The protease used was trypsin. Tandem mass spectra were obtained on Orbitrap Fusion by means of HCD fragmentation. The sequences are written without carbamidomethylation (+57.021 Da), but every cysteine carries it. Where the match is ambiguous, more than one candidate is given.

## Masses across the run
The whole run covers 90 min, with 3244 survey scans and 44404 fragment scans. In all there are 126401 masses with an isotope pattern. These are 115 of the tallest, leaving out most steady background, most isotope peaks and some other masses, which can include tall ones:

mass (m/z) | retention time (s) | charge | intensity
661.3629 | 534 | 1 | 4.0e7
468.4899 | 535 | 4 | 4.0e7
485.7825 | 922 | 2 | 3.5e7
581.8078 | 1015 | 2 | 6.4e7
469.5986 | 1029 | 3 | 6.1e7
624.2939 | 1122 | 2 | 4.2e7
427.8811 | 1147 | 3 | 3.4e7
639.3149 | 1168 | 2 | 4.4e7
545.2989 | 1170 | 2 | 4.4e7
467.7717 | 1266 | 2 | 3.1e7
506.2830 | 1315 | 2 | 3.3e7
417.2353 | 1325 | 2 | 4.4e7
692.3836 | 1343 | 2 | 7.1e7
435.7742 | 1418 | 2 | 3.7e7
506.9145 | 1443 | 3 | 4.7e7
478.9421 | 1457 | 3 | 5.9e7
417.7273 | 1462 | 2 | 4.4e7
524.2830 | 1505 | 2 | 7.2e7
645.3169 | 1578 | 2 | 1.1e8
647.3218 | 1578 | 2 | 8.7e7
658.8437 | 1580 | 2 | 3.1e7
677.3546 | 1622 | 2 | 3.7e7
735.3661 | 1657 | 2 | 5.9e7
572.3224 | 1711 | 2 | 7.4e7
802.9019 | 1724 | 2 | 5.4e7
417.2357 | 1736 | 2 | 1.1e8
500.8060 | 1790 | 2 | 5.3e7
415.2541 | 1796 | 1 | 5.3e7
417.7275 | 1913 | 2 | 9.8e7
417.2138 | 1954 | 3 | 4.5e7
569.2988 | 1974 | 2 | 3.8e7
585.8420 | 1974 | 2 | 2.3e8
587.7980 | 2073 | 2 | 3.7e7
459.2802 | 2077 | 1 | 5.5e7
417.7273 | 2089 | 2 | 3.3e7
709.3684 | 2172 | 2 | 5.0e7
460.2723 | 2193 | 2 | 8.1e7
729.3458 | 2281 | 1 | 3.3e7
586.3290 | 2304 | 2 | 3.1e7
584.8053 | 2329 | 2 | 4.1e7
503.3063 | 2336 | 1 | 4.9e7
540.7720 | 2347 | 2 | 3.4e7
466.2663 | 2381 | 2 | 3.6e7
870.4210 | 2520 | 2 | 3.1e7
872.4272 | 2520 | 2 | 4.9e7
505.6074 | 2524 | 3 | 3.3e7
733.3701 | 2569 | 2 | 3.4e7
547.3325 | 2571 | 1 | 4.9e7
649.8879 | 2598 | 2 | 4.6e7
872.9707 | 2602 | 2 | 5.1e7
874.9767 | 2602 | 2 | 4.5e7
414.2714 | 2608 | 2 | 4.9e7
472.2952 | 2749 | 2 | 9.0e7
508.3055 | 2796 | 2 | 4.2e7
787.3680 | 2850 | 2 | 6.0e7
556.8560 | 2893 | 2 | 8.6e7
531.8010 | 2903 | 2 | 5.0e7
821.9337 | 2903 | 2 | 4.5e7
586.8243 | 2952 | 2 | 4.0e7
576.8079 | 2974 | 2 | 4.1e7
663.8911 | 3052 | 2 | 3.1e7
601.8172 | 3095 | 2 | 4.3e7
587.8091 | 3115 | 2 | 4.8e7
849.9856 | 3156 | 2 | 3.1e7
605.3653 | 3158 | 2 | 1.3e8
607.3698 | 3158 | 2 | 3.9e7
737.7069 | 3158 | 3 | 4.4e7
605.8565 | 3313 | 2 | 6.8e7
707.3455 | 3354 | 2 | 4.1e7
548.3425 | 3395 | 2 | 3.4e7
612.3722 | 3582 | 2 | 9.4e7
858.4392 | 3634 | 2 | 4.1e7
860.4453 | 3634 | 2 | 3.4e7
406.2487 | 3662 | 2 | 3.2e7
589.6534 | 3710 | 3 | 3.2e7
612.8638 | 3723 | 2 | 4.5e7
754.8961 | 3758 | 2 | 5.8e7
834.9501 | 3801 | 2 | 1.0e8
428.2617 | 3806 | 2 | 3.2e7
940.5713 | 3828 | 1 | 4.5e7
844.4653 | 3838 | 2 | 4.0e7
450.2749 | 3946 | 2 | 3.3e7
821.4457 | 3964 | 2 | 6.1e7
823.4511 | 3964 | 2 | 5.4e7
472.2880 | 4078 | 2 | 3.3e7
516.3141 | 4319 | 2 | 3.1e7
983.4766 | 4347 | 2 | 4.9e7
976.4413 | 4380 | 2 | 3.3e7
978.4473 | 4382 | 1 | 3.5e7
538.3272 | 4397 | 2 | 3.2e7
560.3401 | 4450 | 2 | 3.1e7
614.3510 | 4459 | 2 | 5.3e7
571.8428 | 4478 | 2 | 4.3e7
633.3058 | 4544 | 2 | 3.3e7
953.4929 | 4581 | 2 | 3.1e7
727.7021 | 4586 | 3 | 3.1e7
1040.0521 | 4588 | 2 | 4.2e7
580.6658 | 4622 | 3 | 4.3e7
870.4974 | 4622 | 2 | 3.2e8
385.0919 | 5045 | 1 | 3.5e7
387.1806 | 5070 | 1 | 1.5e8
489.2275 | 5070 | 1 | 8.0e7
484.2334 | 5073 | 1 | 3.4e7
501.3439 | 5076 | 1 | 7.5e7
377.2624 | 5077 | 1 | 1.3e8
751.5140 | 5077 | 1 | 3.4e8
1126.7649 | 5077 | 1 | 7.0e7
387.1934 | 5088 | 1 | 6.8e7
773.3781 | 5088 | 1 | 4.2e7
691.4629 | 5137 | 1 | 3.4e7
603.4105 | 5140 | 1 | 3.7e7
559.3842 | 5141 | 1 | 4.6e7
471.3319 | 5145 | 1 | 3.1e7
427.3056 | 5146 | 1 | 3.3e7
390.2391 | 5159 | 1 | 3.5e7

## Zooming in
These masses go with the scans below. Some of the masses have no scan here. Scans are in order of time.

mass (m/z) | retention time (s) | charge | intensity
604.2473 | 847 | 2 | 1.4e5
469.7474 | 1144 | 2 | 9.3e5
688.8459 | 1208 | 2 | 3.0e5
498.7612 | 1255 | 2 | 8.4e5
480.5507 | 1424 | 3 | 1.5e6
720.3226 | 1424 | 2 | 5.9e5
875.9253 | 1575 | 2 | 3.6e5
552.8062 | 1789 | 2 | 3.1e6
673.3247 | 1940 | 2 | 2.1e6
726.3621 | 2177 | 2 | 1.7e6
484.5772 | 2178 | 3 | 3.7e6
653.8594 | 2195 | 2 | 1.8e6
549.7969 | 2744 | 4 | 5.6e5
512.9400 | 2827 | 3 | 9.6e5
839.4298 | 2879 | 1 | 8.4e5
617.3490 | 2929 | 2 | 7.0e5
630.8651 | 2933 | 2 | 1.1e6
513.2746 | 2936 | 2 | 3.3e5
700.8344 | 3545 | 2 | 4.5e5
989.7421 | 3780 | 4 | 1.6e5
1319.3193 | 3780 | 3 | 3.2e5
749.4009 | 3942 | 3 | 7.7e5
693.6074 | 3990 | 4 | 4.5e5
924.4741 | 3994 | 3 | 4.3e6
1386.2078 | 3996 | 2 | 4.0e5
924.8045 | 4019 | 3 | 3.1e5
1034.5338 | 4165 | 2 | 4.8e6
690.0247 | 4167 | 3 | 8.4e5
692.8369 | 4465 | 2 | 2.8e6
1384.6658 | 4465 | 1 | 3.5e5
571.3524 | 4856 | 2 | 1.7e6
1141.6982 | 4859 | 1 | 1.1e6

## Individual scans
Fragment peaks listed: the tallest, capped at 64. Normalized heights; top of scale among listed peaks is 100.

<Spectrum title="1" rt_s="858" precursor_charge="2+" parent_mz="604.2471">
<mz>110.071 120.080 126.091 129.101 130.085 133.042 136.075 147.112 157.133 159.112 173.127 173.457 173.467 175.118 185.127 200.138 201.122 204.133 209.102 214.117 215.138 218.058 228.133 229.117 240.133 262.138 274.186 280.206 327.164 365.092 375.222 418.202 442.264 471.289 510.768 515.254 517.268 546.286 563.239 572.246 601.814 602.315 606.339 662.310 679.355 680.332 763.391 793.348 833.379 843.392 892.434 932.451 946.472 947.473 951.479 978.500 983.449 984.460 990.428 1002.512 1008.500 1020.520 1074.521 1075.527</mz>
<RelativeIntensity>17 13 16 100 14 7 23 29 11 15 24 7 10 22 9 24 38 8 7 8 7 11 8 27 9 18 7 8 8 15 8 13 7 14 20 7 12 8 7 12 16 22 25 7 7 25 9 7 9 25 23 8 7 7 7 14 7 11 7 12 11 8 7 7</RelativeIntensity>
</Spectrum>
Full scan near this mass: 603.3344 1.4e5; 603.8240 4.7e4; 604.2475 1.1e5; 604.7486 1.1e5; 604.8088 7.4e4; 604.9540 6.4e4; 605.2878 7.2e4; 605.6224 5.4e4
Possible sequences:
1) CGM(+15.99)YYVNER	very high, 99%
Interpreted peaks: y1 = 175.118, y3 = 418.202, y4 = 517.268, y5 = 680.332, y6 = 843.392, y7 = 990.428, b2 = 218.058, b3 = 365.092, y8-CH4SO = 983.449, a1 = 133.042, precursor-CH4SO 2+ = 572.246, Y immonium = 136.075

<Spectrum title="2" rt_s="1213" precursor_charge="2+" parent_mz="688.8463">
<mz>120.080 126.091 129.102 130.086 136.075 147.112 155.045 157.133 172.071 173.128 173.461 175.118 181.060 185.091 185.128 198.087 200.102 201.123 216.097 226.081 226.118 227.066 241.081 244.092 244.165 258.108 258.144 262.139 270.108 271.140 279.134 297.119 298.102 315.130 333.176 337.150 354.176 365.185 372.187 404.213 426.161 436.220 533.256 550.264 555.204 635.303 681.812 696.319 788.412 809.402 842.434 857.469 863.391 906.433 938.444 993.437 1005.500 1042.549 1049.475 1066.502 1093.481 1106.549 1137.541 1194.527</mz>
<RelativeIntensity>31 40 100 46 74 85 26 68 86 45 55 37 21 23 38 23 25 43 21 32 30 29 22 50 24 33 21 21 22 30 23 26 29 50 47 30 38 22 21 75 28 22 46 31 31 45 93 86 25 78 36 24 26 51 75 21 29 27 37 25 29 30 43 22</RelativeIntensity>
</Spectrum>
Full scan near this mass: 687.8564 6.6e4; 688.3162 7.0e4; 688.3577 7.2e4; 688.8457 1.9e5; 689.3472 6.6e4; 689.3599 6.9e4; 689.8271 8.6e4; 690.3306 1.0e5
Possible sequences:
1) GNVTVDQINAAM(+15.99)K	very high, 99%
Interpreted peaks: y1 = 147.112, y3 = 365.185, y4 = 436.220, y5 = 550.264, y8 = 906.433, y9 = 1005.500, y10 = 1106.549, b2 = 172.071, b3 = 271.140, b4 = 372.187, y1-H2O = 129.102, y1-NH3 = 130.086, y8-CH4SO = 842.434, y10-CH4SO = 1042.549, b2-NH3 = 155.045, b4-H2O = 354.176

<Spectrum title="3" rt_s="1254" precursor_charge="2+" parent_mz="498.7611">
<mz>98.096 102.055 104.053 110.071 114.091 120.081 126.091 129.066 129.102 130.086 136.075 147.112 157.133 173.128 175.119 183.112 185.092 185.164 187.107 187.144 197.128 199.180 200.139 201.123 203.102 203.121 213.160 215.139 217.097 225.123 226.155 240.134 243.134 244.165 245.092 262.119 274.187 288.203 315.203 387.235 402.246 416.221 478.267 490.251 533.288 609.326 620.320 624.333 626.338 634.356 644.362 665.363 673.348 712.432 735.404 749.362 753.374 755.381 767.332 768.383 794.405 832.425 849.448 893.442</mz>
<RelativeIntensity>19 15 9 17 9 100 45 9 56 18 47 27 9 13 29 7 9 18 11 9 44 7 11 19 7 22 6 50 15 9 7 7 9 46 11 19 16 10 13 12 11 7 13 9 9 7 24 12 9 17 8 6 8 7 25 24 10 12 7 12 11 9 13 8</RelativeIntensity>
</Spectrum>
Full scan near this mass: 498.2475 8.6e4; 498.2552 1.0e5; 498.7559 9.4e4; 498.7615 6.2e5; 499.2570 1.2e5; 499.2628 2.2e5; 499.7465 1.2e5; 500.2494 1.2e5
Possible sequences:
1) FNTGVYAPK	very high, 99%
Interpreted peaks: y1 = 147.112, y2 = 244.165, y3 = 315.203, y4 = 478.267, y6 = 634.356, y7 = 735.404, y8 = 849.448, b2 = 262.119, y1-H2O = 129.102, y1-NH3 = 130.086, y2-H2O = 226.155, y8-NH3 = 832.425, y8-H2O 2+ = 416.221, b2-NH3 = 245.092, precursor-NH3 2+ = 490.251, F immonium = 120.081, Y immonium = 136.075

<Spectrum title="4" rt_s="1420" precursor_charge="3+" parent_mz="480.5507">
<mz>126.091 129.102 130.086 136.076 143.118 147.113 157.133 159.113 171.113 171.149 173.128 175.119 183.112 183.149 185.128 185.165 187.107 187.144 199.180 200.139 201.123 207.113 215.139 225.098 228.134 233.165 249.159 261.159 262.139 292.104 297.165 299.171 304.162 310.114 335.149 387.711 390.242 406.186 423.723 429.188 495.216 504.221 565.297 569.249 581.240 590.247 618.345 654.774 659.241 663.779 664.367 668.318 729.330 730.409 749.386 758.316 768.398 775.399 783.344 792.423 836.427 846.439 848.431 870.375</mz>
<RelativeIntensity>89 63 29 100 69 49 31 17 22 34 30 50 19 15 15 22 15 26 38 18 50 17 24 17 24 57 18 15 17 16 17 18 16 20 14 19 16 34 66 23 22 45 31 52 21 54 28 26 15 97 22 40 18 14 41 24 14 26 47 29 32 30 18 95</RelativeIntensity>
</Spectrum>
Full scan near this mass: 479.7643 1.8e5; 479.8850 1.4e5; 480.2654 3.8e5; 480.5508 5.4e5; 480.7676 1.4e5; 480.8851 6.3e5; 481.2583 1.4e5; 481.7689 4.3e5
Possible sequences:
1) IFGDHSDVYACR	very high, 99%
Interpreted peaks: y1 = 175.119, y2 = 335.149, y3 = 406.186, y4 = 569.249, y5 = 668.318, y6 = 783.344, y7 = 870.375, y8 2+ = 504.221, y10 2+ = 590.247, y11 2+ = 663.779, b2 = 261.159, y8-H2O 2+ = 495.216, y10-H2O 2+ = 581.240, y11-H2O 2+ = 654.774, a2 = 233.165, int. GDH = 310.114, Y immonium = 136.076

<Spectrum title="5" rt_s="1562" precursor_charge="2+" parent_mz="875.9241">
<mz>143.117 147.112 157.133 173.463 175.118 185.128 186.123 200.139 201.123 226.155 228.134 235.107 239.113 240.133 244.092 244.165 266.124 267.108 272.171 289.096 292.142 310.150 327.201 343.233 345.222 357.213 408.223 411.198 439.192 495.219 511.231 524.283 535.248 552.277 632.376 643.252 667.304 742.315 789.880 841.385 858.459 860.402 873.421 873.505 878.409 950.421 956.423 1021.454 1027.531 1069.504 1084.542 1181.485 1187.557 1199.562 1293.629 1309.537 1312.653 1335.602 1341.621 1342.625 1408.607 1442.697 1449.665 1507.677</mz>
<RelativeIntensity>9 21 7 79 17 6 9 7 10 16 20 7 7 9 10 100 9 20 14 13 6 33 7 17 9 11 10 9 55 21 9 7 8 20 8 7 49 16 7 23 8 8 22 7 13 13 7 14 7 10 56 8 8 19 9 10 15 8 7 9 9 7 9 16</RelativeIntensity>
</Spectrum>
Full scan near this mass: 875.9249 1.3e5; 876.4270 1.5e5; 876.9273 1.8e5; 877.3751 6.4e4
Possible sequences: unidentified

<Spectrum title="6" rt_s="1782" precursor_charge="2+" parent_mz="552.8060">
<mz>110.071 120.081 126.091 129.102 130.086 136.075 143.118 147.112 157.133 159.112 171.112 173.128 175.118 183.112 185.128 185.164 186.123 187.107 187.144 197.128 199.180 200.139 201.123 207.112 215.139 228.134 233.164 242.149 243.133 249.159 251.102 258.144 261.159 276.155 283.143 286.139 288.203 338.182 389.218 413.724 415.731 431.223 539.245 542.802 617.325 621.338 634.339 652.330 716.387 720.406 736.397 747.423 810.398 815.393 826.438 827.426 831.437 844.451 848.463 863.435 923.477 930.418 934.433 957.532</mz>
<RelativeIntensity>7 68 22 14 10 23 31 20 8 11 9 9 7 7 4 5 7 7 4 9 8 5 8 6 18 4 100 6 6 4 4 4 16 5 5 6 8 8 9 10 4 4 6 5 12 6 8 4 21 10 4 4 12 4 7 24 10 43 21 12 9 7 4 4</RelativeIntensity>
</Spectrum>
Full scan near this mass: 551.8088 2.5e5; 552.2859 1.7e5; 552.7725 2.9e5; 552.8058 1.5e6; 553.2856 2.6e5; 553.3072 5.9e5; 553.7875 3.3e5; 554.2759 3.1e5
Possible sequences:
1) FIQVNNLEK	very high, 99%
Interpreted peaks: y1 = 147.112, y2 = 276.155, y5 = 617.325, y7 = 844.451, y8 = 957.532, b2 = 261.159, b3 = 389.218, y1-H2O = 129.102, y1-NH3 = 130.086, y2-H2O = 258.144, y7-H2O = 826.438, y7-NH3 = 827.426, y7-H2O 2+ = 413.724, a2 = 233.164, int. QV-CO = 200.139, int. LE-CO = 215.139, int. QV = 228.134, int. IQ = 242.149, int. LE = 243.133, F immonium = 120.081

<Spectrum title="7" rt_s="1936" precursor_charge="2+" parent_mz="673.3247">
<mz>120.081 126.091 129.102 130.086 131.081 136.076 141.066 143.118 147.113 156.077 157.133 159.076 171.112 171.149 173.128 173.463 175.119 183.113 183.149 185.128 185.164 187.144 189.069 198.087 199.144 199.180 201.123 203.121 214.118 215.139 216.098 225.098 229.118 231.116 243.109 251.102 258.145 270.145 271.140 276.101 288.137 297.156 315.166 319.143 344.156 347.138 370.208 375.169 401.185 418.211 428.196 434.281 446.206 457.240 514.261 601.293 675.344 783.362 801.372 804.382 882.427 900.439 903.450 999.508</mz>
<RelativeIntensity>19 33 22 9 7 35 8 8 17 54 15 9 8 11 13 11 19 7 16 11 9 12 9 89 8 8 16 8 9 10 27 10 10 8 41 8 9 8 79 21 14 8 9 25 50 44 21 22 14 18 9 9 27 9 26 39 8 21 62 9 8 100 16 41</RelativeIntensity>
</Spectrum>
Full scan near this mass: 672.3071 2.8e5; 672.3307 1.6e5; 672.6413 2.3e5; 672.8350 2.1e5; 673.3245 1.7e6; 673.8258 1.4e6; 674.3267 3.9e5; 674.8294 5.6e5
Possible sequences:
1) ASGMVVEASGLTSH	very high, 99%
Interpreted peaks: y1 = 156.077, y2 = 243.109, y3 = 344.156, y4 = 457.240, y5 = 514.261, y6 = 601.293, y8 = 801.372, y9 = 900.439, y10 = 999.508, b2 = 159.076, b3 = 216.098, b4 = 347.138, b5 = 446.206, y2-H2O = 225.098, y8-H2O = 783.362, y9-H2O = 882.427, b2-H2O = 141.066, b3-H2O = 198.087, b5-H2O = 428.196, a2 = 131.081, a4 = 319.143, a5 = 418.211, int. GL-CO = 143.118, int. GL = 171.112, int. VV-CO = 171.149, int. LT-CO = 187.144, int. GM = 189.069, int. VV = 199.144, int. VE-CO = 201.123, int. MV-CO = 203.121, int. LT = 215.139, int. VE = 229.118, int. MV = 231.116, int. SGL = 258.145, int. SGM = 276.101, int. GMV = 288.137, int. SGMV = 375.169

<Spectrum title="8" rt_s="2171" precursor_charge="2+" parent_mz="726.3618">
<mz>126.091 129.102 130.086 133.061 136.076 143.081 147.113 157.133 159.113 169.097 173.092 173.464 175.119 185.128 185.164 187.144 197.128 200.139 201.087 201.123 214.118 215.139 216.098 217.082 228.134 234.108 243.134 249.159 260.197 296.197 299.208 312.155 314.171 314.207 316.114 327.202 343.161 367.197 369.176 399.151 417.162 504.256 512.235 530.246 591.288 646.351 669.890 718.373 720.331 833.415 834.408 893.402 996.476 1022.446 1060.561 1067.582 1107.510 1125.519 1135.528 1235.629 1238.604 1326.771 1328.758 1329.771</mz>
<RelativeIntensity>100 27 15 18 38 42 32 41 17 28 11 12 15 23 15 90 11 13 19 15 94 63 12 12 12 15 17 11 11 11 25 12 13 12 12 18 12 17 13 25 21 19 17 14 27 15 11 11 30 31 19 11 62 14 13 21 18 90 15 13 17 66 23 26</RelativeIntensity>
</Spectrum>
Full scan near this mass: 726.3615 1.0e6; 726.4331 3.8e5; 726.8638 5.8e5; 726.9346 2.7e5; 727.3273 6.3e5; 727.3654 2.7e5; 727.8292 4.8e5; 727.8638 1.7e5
Possible sequences:
1) AAAIEYLESHGYK	very high, 99%
Interpreted peaks: y1 = 147.113, y3 = 367.197, y4 = 504.256, y5 = 591.288, y6 = 720.331, y7 = 833.415, y8 = 996.476, y9 = 1125.519, y10 = 1238.604, b2 = 143.081, b3 = 214.118, b4 = 327.202, y1-H2O = 129.102, y1-NH3 = 130.086, y9-H2O = 1107.510, a4 = 299.208, int. AIE = 314.171, Y immonium = 136.076

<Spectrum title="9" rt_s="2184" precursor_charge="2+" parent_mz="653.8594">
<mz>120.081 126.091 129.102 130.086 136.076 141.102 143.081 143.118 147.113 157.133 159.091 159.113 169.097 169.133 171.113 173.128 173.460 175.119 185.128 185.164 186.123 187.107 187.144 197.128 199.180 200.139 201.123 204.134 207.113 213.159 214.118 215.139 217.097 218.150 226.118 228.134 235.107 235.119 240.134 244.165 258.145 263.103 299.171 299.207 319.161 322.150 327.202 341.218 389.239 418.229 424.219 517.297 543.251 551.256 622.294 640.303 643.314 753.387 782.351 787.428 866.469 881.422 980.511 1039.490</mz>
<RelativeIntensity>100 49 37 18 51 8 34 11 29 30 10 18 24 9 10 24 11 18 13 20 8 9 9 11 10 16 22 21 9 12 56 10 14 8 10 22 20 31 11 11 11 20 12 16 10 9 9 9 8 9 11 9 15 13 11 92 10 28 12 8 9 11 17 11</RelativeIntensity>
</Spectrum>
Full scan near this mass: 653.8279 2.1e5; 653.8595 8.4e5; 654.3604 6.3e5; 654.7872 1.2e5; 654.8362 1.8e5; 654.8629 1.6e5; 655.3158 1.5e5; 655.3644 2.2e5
Possible sequences:
1) AAAINIIPHSTGAA	very high, 99%
Interpreted peaks: y4 = 319.161, y6 = 543.251, y7 = 640.303, y8 = 753.387, y9 = 866.469, y10 = 980.511, b2 = 143.081, b3 = 214.118, b4 = 327.202, y7-H2O = 622.294, b5-NH3 = 424.219, a3 = 186.123, a4 = 299.207, int. AIN = 299.171, int. PHS = 322.150, int. INI = 341.218, int. PHSTGA = 551.256

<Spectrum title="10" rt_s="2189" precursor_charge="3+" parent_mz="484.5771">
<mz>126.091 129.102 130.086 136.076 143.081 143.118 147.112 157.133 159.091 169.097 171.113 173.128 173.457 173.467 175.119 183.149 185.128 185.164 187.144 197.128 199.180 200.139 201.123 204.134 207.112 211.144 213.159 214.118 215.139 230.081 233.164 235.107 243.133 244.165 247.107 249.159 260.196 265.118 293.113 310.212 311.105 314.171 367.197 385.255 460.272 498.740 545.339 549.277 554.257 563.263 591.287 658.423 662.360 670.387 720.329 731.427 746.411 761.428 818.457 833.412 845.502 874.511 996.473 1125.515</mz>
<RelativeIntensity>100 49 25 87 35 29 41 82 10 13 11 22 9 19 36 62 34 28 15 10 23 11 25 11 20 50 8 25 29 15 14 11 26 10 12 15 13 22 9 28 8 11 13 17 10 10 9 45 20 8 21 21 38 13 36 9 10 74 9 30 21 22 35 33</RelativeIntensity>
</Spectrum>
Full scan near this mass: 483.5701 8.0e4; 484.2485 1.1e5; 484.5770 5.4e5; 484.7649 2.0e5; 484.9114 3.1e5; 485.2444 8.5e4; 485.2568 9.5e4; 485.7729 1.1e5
Same neutral mass as scan 8, in a different charge state and at about the same time. The peaks in common include that scan's b3, y1, y3, y5, y6, y7, y8 and y9.
Possible sequences:
1) AAAIEYLESHGYK	very high, 99%
Interpreted peaks: y1 = 147.112, y3 = 367.197, y5 = 591.287, y6 = 720.329, y7 = 833.412, y8 = 996.473, y8 2+ = 498.740, y9 = 1125.515, y9 2+ = 563.263, b2 = 143.081, b3 = 214.118, y1-H2O = 129.102, y1-NH3 = 130.086, y9-H2O 2+ = 554.257, int. AIE = 314.171, Y immonium = 136.076

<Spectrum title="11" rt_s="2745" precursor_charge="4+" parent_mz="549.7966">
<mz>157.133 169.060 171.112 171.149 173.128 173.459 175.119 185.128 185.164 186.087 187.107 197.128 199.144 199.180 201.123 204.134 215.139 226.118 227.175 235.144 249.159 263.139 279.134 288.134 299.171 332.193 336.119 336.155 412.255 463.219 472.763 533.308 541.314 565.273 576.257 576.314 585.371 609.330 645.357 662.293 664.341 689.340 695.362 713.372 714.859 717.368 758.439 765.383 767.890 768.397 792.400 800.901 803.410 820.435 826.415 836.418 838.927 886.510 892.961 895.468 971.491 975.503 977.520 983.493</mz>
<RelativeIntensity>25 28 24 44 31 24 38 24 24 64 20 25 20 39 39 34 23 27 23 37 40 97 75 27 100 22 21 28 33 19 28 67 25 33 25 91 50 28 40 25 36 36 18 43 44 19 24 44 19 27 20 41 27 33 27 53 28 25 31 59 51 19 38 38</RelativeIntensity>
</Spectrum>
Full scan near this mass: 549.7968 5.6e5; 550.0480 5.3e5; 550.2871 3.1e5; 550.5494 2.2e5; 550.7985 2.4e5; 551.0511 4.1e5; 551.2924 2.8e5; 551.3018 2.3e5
Possible sequences:
1) IGQILAATSEEELKHPFQGK	very high, 99%
Interpreted peaks: y2 = 204.134, y3 = 332.193, y5 = 576.314, y6 = 713.372, y12 2+ = 714.859, y13 2+ = 765.383, y14 2+ = 800.901, y15 2+ = 836.418, y16 2+ = 892.961, b2 = 171.112, b3 = 299.171, b4 = 412.255, y2-NH3 = 187.107

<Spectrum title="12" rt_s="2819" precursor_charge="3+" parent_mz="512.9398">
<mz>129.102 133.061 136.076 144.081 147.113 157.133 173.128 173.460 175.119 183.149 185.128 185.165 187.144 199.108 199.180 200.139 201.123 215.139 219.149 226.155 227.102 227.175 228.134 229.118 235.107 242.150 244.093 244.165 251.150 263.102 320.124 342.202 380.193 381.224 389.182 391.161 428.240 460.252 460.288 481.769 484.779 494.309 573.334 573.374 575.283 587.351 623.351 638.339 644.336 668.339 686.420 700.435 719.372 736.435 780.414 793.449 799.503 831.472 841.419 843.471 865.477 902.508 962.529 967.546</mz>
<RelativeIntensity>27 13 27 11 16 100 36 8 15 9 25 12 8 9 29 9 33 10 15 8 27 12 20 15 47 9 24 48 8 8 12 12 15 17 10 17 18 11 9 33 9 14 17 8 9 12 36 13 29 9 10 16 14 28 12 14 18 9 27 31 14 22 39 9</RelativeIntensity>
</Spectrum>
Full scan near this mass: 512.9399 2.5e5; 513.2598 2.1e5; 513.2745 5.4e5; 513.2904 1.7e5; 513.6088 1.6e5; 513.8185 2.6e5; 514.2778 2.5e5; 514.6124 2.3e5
Possible sequences:
1) ALQDFPEIEIHPK	very high, 99%
Interpreted peaks: y1 = 147.113, y2 = 244.165, y3 = 381.224, y4 = 494.309, y5 = 623.351, y6 = 736.435, y7 = 865.477, y8 = 962.529, y8 2+ = 481.769, b2 = 185.128, b5 = 575.283, y1-H2O = 129.102, y2-H2O = 226.155, a2 = 157.133, int. EIH = 380.193, int. QDF = 391.161, int. PEIEIH = 719.372

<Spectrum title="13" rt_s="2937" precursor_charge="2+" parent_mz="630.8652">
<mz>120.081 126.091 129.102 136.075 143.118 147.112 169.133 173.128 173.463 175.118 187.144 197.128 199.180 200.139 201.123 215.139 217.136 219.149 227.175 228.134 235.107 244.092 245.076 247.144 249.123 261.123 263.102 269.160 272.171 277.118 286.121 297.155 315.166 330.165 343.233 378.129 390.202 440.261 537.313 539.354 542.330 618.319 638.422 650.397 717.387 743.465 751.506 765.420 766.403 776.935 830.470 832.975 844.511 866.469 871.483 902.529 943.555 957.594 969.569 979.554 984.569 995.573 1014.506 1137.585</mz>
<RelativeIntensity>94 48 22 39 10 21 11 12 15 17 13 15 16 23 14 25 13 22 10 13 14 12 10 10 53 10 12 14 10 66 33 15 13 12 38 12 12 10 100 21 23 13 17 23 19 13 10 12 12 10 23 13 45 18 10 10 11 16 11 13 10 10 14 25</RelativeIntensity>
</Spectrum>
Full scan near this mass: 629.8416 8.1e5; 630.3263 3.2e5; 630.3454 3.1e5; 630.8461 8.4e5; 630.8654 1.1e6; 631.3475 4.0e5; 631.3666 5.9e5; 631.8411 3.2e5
Possible sequences:
1) GGSIILVADSGLR with an M+3 precursor	moderate, 80%
Interpreted peaks: y1 = 175.118, y6 = 618.319, y7 = 717.387, y8 = 830.470, y9 = 943.555, b4 = 315.166, b4-H2O = 297.155

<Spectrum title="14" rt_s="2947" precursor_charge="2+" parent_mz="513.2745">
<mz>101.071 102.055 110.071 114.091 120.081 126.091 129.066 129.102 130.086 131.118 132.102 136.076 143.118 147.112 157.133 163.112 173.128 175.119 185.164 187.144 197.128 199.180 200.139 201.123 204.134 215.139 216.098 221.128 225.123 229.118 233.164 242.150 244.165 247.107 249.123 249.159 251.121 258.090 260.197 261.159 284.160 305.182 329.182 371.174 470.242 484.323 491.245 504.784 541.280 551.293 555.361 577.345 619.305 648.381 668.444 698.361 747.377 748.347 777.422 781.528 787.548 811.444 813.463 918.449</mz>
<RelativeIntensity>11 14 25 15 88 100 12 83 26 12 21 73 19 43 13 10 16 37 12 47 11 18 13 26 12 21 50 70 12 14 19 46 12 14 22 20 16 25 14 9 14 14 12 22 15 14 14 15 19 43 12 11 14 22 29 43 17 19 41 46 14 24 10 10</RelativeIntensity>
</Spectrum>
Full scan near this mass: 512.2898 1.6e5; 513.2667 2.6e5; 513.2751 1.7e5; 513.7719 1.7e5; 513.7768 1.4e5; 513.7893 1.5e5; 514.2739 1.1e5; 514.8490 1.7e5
Possible sequences:
1) TFEAAAFLR	very high, 98%
Interpreted peaks: y1 = 175.119, y5 = 577.345, y6 = 648.381, y7 = 777.422, b2 = 249.123, a2 = 221.128, E immonium = 102.055, F immonium = 120.081

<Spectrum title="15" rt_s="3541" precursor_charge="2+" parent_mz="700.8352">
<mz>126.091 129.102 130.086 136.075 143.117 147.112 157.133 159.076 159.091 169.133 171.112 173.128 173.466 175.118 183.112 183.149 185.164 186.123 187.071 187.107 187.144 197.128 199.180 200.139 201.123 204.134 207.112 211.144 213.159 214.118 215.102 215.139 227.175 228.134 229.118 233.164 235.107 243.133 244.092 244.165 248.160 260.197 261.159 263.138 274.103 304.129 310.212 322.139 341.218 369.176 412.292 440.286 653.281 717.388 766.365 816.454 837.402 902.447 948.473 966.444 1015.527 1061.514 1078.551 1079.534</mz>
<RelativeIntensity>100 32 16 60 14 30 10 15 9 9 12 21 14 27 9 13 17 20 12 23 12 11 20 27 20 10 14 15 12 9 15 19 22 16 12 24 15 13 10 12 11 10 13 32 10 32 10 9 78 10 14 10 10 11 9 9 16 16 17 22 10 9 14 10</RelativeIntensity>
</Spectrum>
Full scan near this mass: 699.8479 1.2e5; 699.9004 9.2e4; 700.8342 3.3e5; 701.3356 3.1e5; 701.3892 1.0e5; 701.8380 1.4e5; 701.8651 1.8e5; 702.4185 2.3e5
Possible sequences:
1) SSFLEAIM(+15.99)EETK	high, 90%
Interpreted peaks: y1 = 147.112, y2 = 248.160, y5 = 653.281, y6 = 766.365, y7 = 837.402, y8 = 966.444, y9 = 1079.534, b3 = 322.139, y1-H2O = 129.102, y1-NH3 = 130.086, y8-CH4SO = 902.447, y9-CH4SO = 1015.527, y9-H2O = 1061.514, b3-H2O = 304.129

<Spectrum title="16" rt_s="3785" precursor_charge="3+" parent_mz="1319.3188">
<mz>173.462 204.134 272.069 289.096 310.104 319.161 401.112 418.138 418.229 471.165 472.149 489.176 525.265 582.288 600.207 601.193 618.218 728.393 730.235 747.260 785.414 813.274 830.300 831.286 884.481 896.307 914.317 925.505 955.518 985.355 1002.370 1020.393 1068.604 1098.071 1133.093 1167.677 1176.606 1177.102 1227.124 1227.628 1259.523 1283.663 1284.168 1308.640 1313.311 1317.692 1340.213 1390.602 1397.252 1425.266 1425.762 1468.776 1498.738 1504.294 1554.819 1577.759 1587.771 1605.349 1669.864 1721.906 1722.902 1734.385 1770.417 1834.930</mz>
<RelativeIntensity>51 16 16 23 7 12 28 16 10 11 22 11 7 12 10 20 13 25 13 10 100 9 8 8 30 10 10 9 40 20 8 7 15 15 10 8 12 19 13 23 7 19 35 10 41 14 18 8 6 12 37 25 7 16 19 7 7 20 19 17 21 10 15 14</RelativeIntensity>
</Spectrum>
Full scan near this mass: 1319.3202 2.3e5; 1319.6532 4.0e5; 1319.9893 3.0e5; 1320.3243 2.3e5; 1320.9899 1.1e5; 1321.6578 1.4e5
Possible sequences:
1) QCEAEETTASGIILTSASQEKPQEAEVIAVGPGGVVDGK	very high, 99%
Interpreted peaks: y2 = 204.134, y3 = 319.161, y4 = 418.229, y8 = 728.393, y9 = 785.414, y10 = 884.481, y11 = 955.518, y12 = 1068.604, y13 = 1167.677, y18 = 1721.906, y19 2+ = 925.505, y23 2+ = 1133.093, y24 2+ = 1176.606, y25 2+ = 1227.124, y26 2+ = 1283.663, y27 2+ = 1340.213, y29 2+ = 1425.266, y30 2+ = 1468.776, y31 2+ = 1504.294, y32 2+ = 1554.819, y33 2+ = 1605.349, y34 2+ = 1669.864, y35 2+ = 1734.385, b2 = 289.096, b3 = 418.138, b4 = 489.176, b5 = 618.218, b6 = 747.260, b9 = 1020.393, b13 = 1390.602, b2-NH3 = 272.069, b3-NH3 = 401.112, b4-H2O = 471.165, b4-NH3 = 472.149, b5-H2O = 600.207, b5-NH3 = 601.193, b6-NH3 = 730.235, b7-H2O = 830.300, b7-NH3 = 831.286, b12-H2O = 1259.523, b30-NH3 2+ = 1577.759, precursor-H2O 3+ = 1313.311, int. PGGVVD = 525.265, y24 2+ iso1 = 1177.102, y25 2+ iso1 = 1227.628, y26 2+ iso1 = 1284.168, y29 2+ iso1 = 1425.762, y18 iso1 = 1722.902

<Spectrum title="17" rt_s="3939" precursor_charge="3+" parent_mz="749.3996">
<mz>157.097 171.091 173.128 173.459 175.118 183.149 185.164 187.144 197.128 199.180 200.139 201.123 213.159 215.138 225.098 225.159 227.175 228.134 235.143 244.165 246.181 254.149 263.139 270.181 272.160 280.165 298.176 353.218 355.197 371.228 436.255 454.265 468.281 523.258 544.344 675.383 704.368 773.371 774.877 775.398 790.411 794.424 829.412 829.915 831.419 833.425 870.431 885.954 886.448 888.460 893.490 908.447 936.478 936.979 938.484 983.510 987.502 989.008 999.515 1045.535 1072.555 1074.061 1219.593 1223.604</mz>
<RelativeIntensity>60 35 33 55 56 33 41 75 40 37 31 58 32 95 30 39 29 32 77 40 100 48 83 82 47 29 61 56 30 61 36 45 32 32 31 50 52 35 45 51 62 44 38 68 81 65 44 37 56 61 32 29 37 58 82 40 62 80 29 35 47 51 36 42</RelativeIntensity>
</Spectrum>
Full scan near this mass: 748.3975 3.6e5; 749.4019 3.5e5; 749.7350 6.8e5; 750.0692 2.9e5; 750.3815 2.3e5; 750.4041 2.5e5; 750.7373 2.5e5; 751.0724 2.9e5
Possible sequences:
1) VGLTTILTSHSNEVDMADIVK with an M+3 precursor	moderate, 75%
Interpreted peaks: y2 = 246.181, y14 2+ = 773.371, y15 2+ = 829.915, y16 2+ = 886.448, y17 2+ = 936.979, y18 2+ = 987.502, y20 2+ = 1072.555, b2 = 157.097, b3 = 270.181, b4 = 371.228, b19 2+ = 999.515, b4-H2O = 353.218, b5-H2O = 454.265, b15-H2O 2+ = 775.398, int. GLT-H2O = 254.149, int. GLT = 272.160

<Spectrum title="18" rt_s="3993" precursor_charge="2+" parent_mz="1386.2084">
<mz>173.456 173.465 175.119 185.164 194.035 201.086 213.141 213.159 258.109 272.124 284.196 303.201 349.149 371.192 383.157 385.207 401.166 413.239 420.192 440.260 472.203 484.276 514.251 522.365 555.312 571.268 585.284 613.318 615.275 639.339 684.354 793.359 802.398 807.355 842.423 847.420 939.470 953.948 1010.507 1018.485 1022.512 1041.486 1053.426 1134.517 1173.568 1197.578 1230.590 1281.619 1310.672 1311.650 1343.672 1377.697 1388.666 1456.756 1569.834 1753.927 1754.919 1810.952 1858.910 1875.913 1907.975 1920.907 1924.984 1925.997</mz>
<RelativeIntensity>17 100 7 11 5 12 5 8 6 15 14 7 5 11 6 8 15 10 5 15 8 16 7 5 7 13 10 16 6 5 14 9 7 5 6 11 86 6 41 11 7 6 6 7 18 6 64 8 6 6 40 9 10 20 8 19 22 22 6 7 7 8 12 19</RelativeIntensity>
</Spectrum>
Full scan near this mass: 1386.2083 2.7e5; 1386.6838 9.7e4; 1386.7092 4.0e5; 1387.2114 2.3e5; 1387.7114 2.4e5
Possible sequences:
1) VIAEAEAYNGPSLIIGYAPCELHGVK	very high, 99%
Interpreted peaks: y3 = 303.201, y4 = 440.260, y7 = 842.423, y8 = 939.470, y9 = 1010.507, y10 = 1173.568, y11 = 1230.590, y12 = 1343.672, y13 = 1456.756, y14 = 1569.834, y16 = 1753.927, y17 = 1810.952, y18 = 1924.984, b2 = 213.159, b3 = 284.196, b4 = 413.239, b5 = 484.276, b6 = 613.318, b7 = 684.354, b8 = 847.420, b10 = 1018.485, y18-NH3 = 1907.975, a2 = 185.164, precursor-NH3 2+ = 1377.697, int. AE = 201.086, int. AEA = 272.124, int. AYN = 349.149, int. IAEA = 385.207, int. AEAE = 401.166, y16 iso1 = 1754.919, y18 iso1 = 1925.997

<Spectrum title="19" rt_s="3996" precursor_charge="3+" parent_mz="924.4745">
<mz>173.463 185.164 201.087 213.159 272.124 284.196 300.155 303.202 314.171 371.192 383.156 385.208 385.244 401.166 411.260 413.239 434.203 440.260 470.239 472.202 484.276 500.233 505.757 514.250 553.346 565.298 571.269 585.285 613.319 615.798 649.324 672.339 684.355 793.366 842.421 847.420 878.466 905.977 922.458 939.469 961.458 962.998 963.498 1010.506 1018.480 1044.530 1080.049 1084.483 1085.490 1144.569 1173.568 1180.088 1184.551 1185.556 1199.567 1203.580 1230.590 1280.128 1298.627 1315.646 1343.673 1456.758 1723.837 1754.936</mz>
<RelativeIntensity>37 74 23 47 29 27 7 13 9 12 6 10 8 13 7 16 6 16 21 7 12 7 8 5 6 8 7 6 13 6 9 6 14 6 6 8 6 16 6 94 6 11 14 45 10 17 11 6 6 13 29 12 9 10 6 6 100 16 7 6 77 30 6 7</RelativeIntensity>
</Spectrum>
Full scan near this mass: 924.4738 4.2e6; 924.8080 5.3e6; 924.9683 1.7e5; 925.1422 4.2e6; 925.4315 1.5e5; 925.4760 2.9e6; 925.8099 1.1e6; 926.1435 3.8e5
Same neutral mass as scan 18, in a different charge state and at about the same time. The peaks in common include scan 18's y4, y7, y8, y9, y10, y11, y12 and y13.
Possible sequences:
1) VIAEAEAYNGPSLIIGYAPCELHGVK	very high, 99%
Interpreted peaks: y3 = 303.202, y4 = 440.260, y5 = 553.346, y7 = 842.421, y8 = 939.469, y8 2+ = 470.239, y9 = 1010.506, y9 2+ = 505.757, y10 = 1173.568, y11 = 1230.590, y11 2+ = 615.798, y12 = 1343.673, y12 2+ = 672.339, y13 = 1456.758, y17 2+ = 905.977, y18 2+ = 962.998, y19 2+ = 1044.530, y20 2+ = 1080.049, y21 2+ = 1144.569, y22 2+ = 1180.088, y24 2+ = 1280.128, b2 = 213.159, b3 = 284.196, b4 = 413.239, b5 = 484.276, b6 = 613.319, b7 = 684.355, b8 = 847.420, b9 = 961.458, b10 = 1018.480, b13 = 1315.646, b12-H2O = 1184.551, b13-NH3 = 1298.627, a2 = 185.164, a4 = 385.244, int. AE = 201.087, int. AEA = 272.124, int. IAE = 314.171, int. IAEA = 385.208, int. AEAE = 401.166, int. PSLI = 411.260, y18 2+ iso1 = 963.498, b12-H2O iso1 = 1185.556

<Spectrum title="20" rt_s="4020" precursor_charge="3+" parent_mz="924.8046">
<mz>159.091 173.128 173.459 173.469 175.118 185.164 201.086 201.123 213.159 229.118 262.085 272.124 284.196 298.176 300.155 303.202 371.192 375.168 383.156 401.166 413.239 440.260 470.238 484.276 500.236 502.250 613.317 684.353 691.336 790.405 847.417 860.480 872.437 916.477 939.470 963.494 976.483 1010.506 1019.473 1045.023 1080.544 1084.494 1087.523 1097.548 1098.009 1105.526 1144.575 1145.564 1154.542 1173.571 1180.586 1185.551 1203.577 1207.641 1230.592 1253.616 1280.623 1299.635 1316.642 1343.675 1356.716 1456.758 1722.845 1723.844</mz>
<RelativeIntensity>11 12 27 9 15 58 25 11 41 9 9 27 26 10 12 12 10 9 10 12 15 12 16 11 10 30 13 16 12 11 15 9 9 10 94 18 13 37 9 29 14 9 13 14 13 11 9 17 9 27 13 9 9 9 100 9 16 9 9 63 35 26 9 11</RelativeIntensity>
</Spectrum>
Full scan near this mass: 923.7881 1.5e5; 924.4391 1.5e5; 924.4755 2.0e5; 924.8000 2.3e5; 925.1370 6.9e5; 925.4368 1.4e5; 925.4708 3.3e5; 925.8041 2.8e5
Relative to scan 18, this peptide measures about 0.99 Da heavier. Recurring here: scan 18's y3, y4, y8, y9, y10, y11, y12 and y13. Moved by the same mass: scan 18's b10 to 1019.473.
Possible sequences:
1) VIAEAEAYN(+0.98)GPSLIIGYAPCELHGVK	high, 95%
Interpreted peaks: y3 = 303.202, y4 = 440.260, y8 = 939.470, y8 2+ = 470.238, y9 = 1010.506, y10 = 1173.571, y11 = 1230.592, y12 = 1343.675, y13 = 1456.758, y18 2+ = 963.494, y19 2+ = 1045.023, y20 2+ = 1080.544, y22 2+ = 1180.586, y24 2+ = 1280.623, b2 = 213.159, b3 = 284.196, b4 = 413.239, b5 = 484.276, b6 = 613.317, b7 = 684.353, b8 = 847.417, b10 = 1019.473, b13 = 1316.642, b12-H2O = 1185.551, a2 = 185.164, int. SL-CO = 173.128, int. AE = 201.086, int. SL = 201.123, int. AEA = 272.124, int. PSL = 298.176, int. AEAE = 401.166

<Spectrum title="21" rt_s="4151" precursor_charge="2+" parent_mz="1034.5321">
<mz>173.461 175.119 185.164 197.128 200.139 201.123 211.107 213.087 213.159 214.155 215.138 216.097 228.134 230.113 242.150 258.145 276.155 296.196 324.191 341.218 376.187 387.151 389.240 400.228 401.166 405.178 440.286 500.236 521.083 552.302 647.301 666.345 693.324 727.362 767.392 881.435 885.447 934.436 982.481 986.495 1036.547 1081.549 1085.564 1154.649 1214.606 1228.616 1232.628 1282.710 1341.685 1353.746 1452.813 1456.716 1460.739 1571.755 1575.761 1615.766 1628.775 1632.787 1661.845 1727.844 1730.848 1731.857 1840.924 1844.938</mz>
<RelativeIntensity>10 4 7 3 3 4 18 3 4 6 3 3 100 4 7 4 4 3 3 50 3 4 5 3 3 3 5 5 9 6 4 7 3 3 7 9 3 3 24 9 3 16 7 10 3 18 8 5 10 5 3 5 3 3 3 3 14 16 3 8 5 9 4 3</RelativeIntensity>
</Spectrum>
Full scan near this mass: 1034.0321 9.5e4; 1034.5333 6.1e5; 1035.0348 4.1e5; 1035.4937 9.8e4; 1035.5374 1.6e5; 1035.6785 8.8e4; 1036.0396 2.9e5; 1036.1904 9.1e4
Possible sequences:
1) VQIVGDDLFVTNTNYLEK	very high, 99%
Interpreted peaks: y2 = 276.155, y3 = 389.240, y4 = 552.302, y5 = 666.345, y6 = 767.392, y7 = 881.435, y8 = 982.481, y9 = 1081.549, y10 = 1228.616, y12 = 1456.716, y13 = 1571.755, y14 = 1628.775, y15 = 1727.844, y16 = 1840.924, b2 = 228.134, b3 = 341.218, b4 = 440.286, b7 = 727.362, y2-H2O = 258.145, b2-NH3 = 211.107, b3-NH3 = 324.191, a2 = 200.139, int. IV-CO = 185.164, int. VT = 201.123, int. IV = 213.159, int. QI-CO = 214.155, int. TN = 216.097, int. QI = 242.150, int. DLF = 376.187, int. VGDD = 387.151, int. GDDL = 401.166

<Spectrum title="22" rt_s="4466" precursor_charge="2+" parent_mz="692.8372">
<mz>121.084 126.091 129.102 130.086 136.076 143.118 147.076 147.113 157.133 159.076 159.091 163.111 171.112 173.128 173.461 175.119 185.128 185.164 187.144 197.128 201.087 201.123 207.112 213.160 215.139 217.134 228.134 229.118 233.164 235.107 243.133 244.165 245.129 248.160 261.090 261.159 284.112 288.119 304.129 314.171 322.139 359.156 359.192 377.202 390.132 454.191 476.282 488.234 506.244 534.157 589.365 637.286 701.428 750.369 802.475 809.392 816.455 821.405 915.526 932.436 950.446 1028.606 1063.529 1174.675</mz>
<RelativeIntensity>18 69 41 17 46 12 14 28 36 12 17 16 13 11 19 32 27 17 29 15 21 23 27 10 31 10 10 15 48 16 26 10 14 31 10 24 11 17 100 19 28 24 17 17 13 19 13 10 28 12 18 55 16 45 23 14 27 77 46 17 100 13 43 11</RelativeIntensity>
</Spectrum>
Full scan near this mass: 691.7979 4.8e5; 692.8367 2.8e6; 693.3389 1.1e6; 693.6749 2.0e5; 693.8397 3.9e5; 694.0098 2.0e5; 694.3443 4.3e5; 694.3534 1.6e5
Relative to scan 15, this peptide measures about 16.00 Da lighter. Recurring here: scan 15's b3, y1 and y2. Shifted by that mass: scan 15's y5 to 637.286, y6 to 750.369, y7 to 821.405, y8 to 950.446, y9 to 1063.529.
Possible sequences:
1) SSFLEAIMEETK	very high, 99%
Interpreted peaks: y1 = 147.113, y2 = 248.160, y3 = 377.202, y4 = 506.244, y5 = 637.286, y6 = 750.369, y7 = 821.405, y8 = 950.446, y9 = 1063.529, b3 = 322.139, y1-H2O = 129.102, y1-NH3 = 130.086, y3-H2O = 359.192, y4-H2O = 488.234, y8-H2O = 932.436, b3-H2O = 304.129, a2 = 147.076, int. LEA = 314.171, int. MEE = 390.132

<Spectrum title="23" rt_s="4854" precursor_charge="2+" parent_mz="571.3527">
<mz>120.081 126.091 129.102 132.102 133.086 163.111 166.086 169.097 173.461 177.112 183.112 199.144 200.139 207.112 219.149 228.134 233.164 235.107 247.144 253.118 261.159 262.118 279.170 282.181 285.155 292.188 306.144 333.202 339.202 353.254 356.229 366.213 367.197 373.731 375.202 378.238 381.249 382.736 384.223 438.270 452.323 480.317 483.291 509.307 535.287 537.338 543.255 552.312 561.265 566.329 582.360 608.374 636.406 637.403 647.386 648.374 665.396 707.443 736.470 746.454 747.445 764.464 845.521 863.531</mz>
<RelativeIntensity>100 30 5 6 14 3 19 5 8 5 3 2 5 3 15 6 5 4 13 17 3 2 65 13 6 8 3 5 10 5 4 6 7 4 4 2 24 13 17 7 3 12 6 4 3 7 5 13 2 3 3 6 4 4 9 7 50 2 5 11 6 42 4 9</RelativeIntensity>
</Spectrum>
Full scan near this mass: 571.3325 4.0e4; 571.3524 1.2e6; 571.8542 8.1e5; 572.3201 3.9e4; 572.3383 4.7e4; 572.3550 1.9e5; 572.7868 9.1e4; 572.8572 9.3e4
Possible sequences:
1) QVGVPAIVVFL	very high, 99%
Interpreted peaks: y1 = 132.102, y2 = 279.170, y3 = 378.238, b2 = 228.134, b3 = 285.155, b4 = 384.223, b6 = 552.312, b7 = 665.396, b8 = 764.464, b9 = 863.531, y2-H2O = 261.159, b4-H2O = 366.213, b4-NH3 = 367.197, b6-NH3 = 535.287, b7-H2O = 647.386, b7-NH3 = 648.374, b8-H2O = 746.454, b8-NH3 = 747.445, b9-H2O = 845.521, a2 = 200.139, a4 = 356.229, a7 = 637.403, a8 = 736.470, int. PA = 169.097, int. VV = 199.144, int. VF-CO = 219.149, int. VF = 247.144, int. PAI = 282.181, int. VPAI = 381.249, int. PAIVV = 480.317, F immonium = 120.081

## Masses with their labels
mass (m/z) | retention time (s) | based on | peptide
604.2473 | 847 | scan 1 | CGM(+15.99)YYVNER
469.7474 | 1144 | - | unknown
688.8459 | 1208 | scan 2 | GNVTVDQINAAM(+15.99)K
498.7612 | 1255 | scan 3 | FNTGVYAPK
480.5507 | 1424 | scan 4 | IFGDHSDVYACR
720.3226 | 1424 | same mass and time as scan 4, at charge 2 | IFGDHSDVYACR
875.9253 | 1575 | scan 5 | unknown
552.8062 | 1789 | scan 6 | FIQVNNLEK
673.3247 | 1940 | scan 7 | ASGMVVEASGLTSH
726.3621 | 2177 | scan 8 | AAAIEYLESHGYK
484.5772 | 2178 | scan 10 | AAAIEYLESHGYK
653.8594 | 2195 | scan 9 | AAAINIIPHSTGAA
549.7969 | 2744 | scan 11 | IGQILAATSEEELKHPFQGK
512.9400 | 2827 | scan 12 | ALQDFPEIEIHPK
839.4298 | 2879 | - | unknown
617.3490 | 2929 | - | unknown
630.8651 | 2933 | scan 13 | GGSIILVADSGLR with an M+3 precursor (uncertain)
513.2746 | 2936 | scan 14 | TFEAAAFLR
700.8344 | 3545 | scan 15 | SSFLEAIM(+15.99)EETK
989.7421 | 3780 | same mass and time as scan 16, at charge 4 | QCEAEETTASGIILTSASQEKPQEAEVIAVGPGGVVDGK
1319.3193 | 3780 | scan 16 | QCEAEETTASGIILTSASQEKPQEAEVIAVGPGGVVDGK
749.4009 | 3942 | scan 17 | VGLTTILTSHSNEVDMADIVK with an M+3 precursor (uncertain)
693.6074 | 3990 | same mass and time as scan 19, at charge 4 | VIAEAEAYNGPSLIIGYAPCELHGVK
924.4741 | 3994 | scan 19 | VIAEAEAYNGPSLIIGYAPCELHGVK
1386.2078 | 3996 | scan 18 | VIAEAEAYNGPSLIIGYAPCELHGVK
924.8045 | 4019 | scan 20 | VIAEAEAYN(+0.98)GPSLIIGYAPCELHGVK
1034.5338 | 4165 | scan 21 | VQIVGDDLFVTNTNYLEK
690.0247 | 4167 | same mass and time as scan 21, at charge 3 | VQIVGDDLFVTNTNYLEK
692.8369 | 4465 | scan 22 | SSFLEAIMEETK
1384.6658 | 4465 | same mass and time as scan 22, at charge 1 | SSFLEAIMEETK
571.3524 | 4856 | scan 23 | QVGVPAIVVFL
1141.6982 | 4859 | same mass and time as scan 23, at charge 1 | QVGVPAIVVFL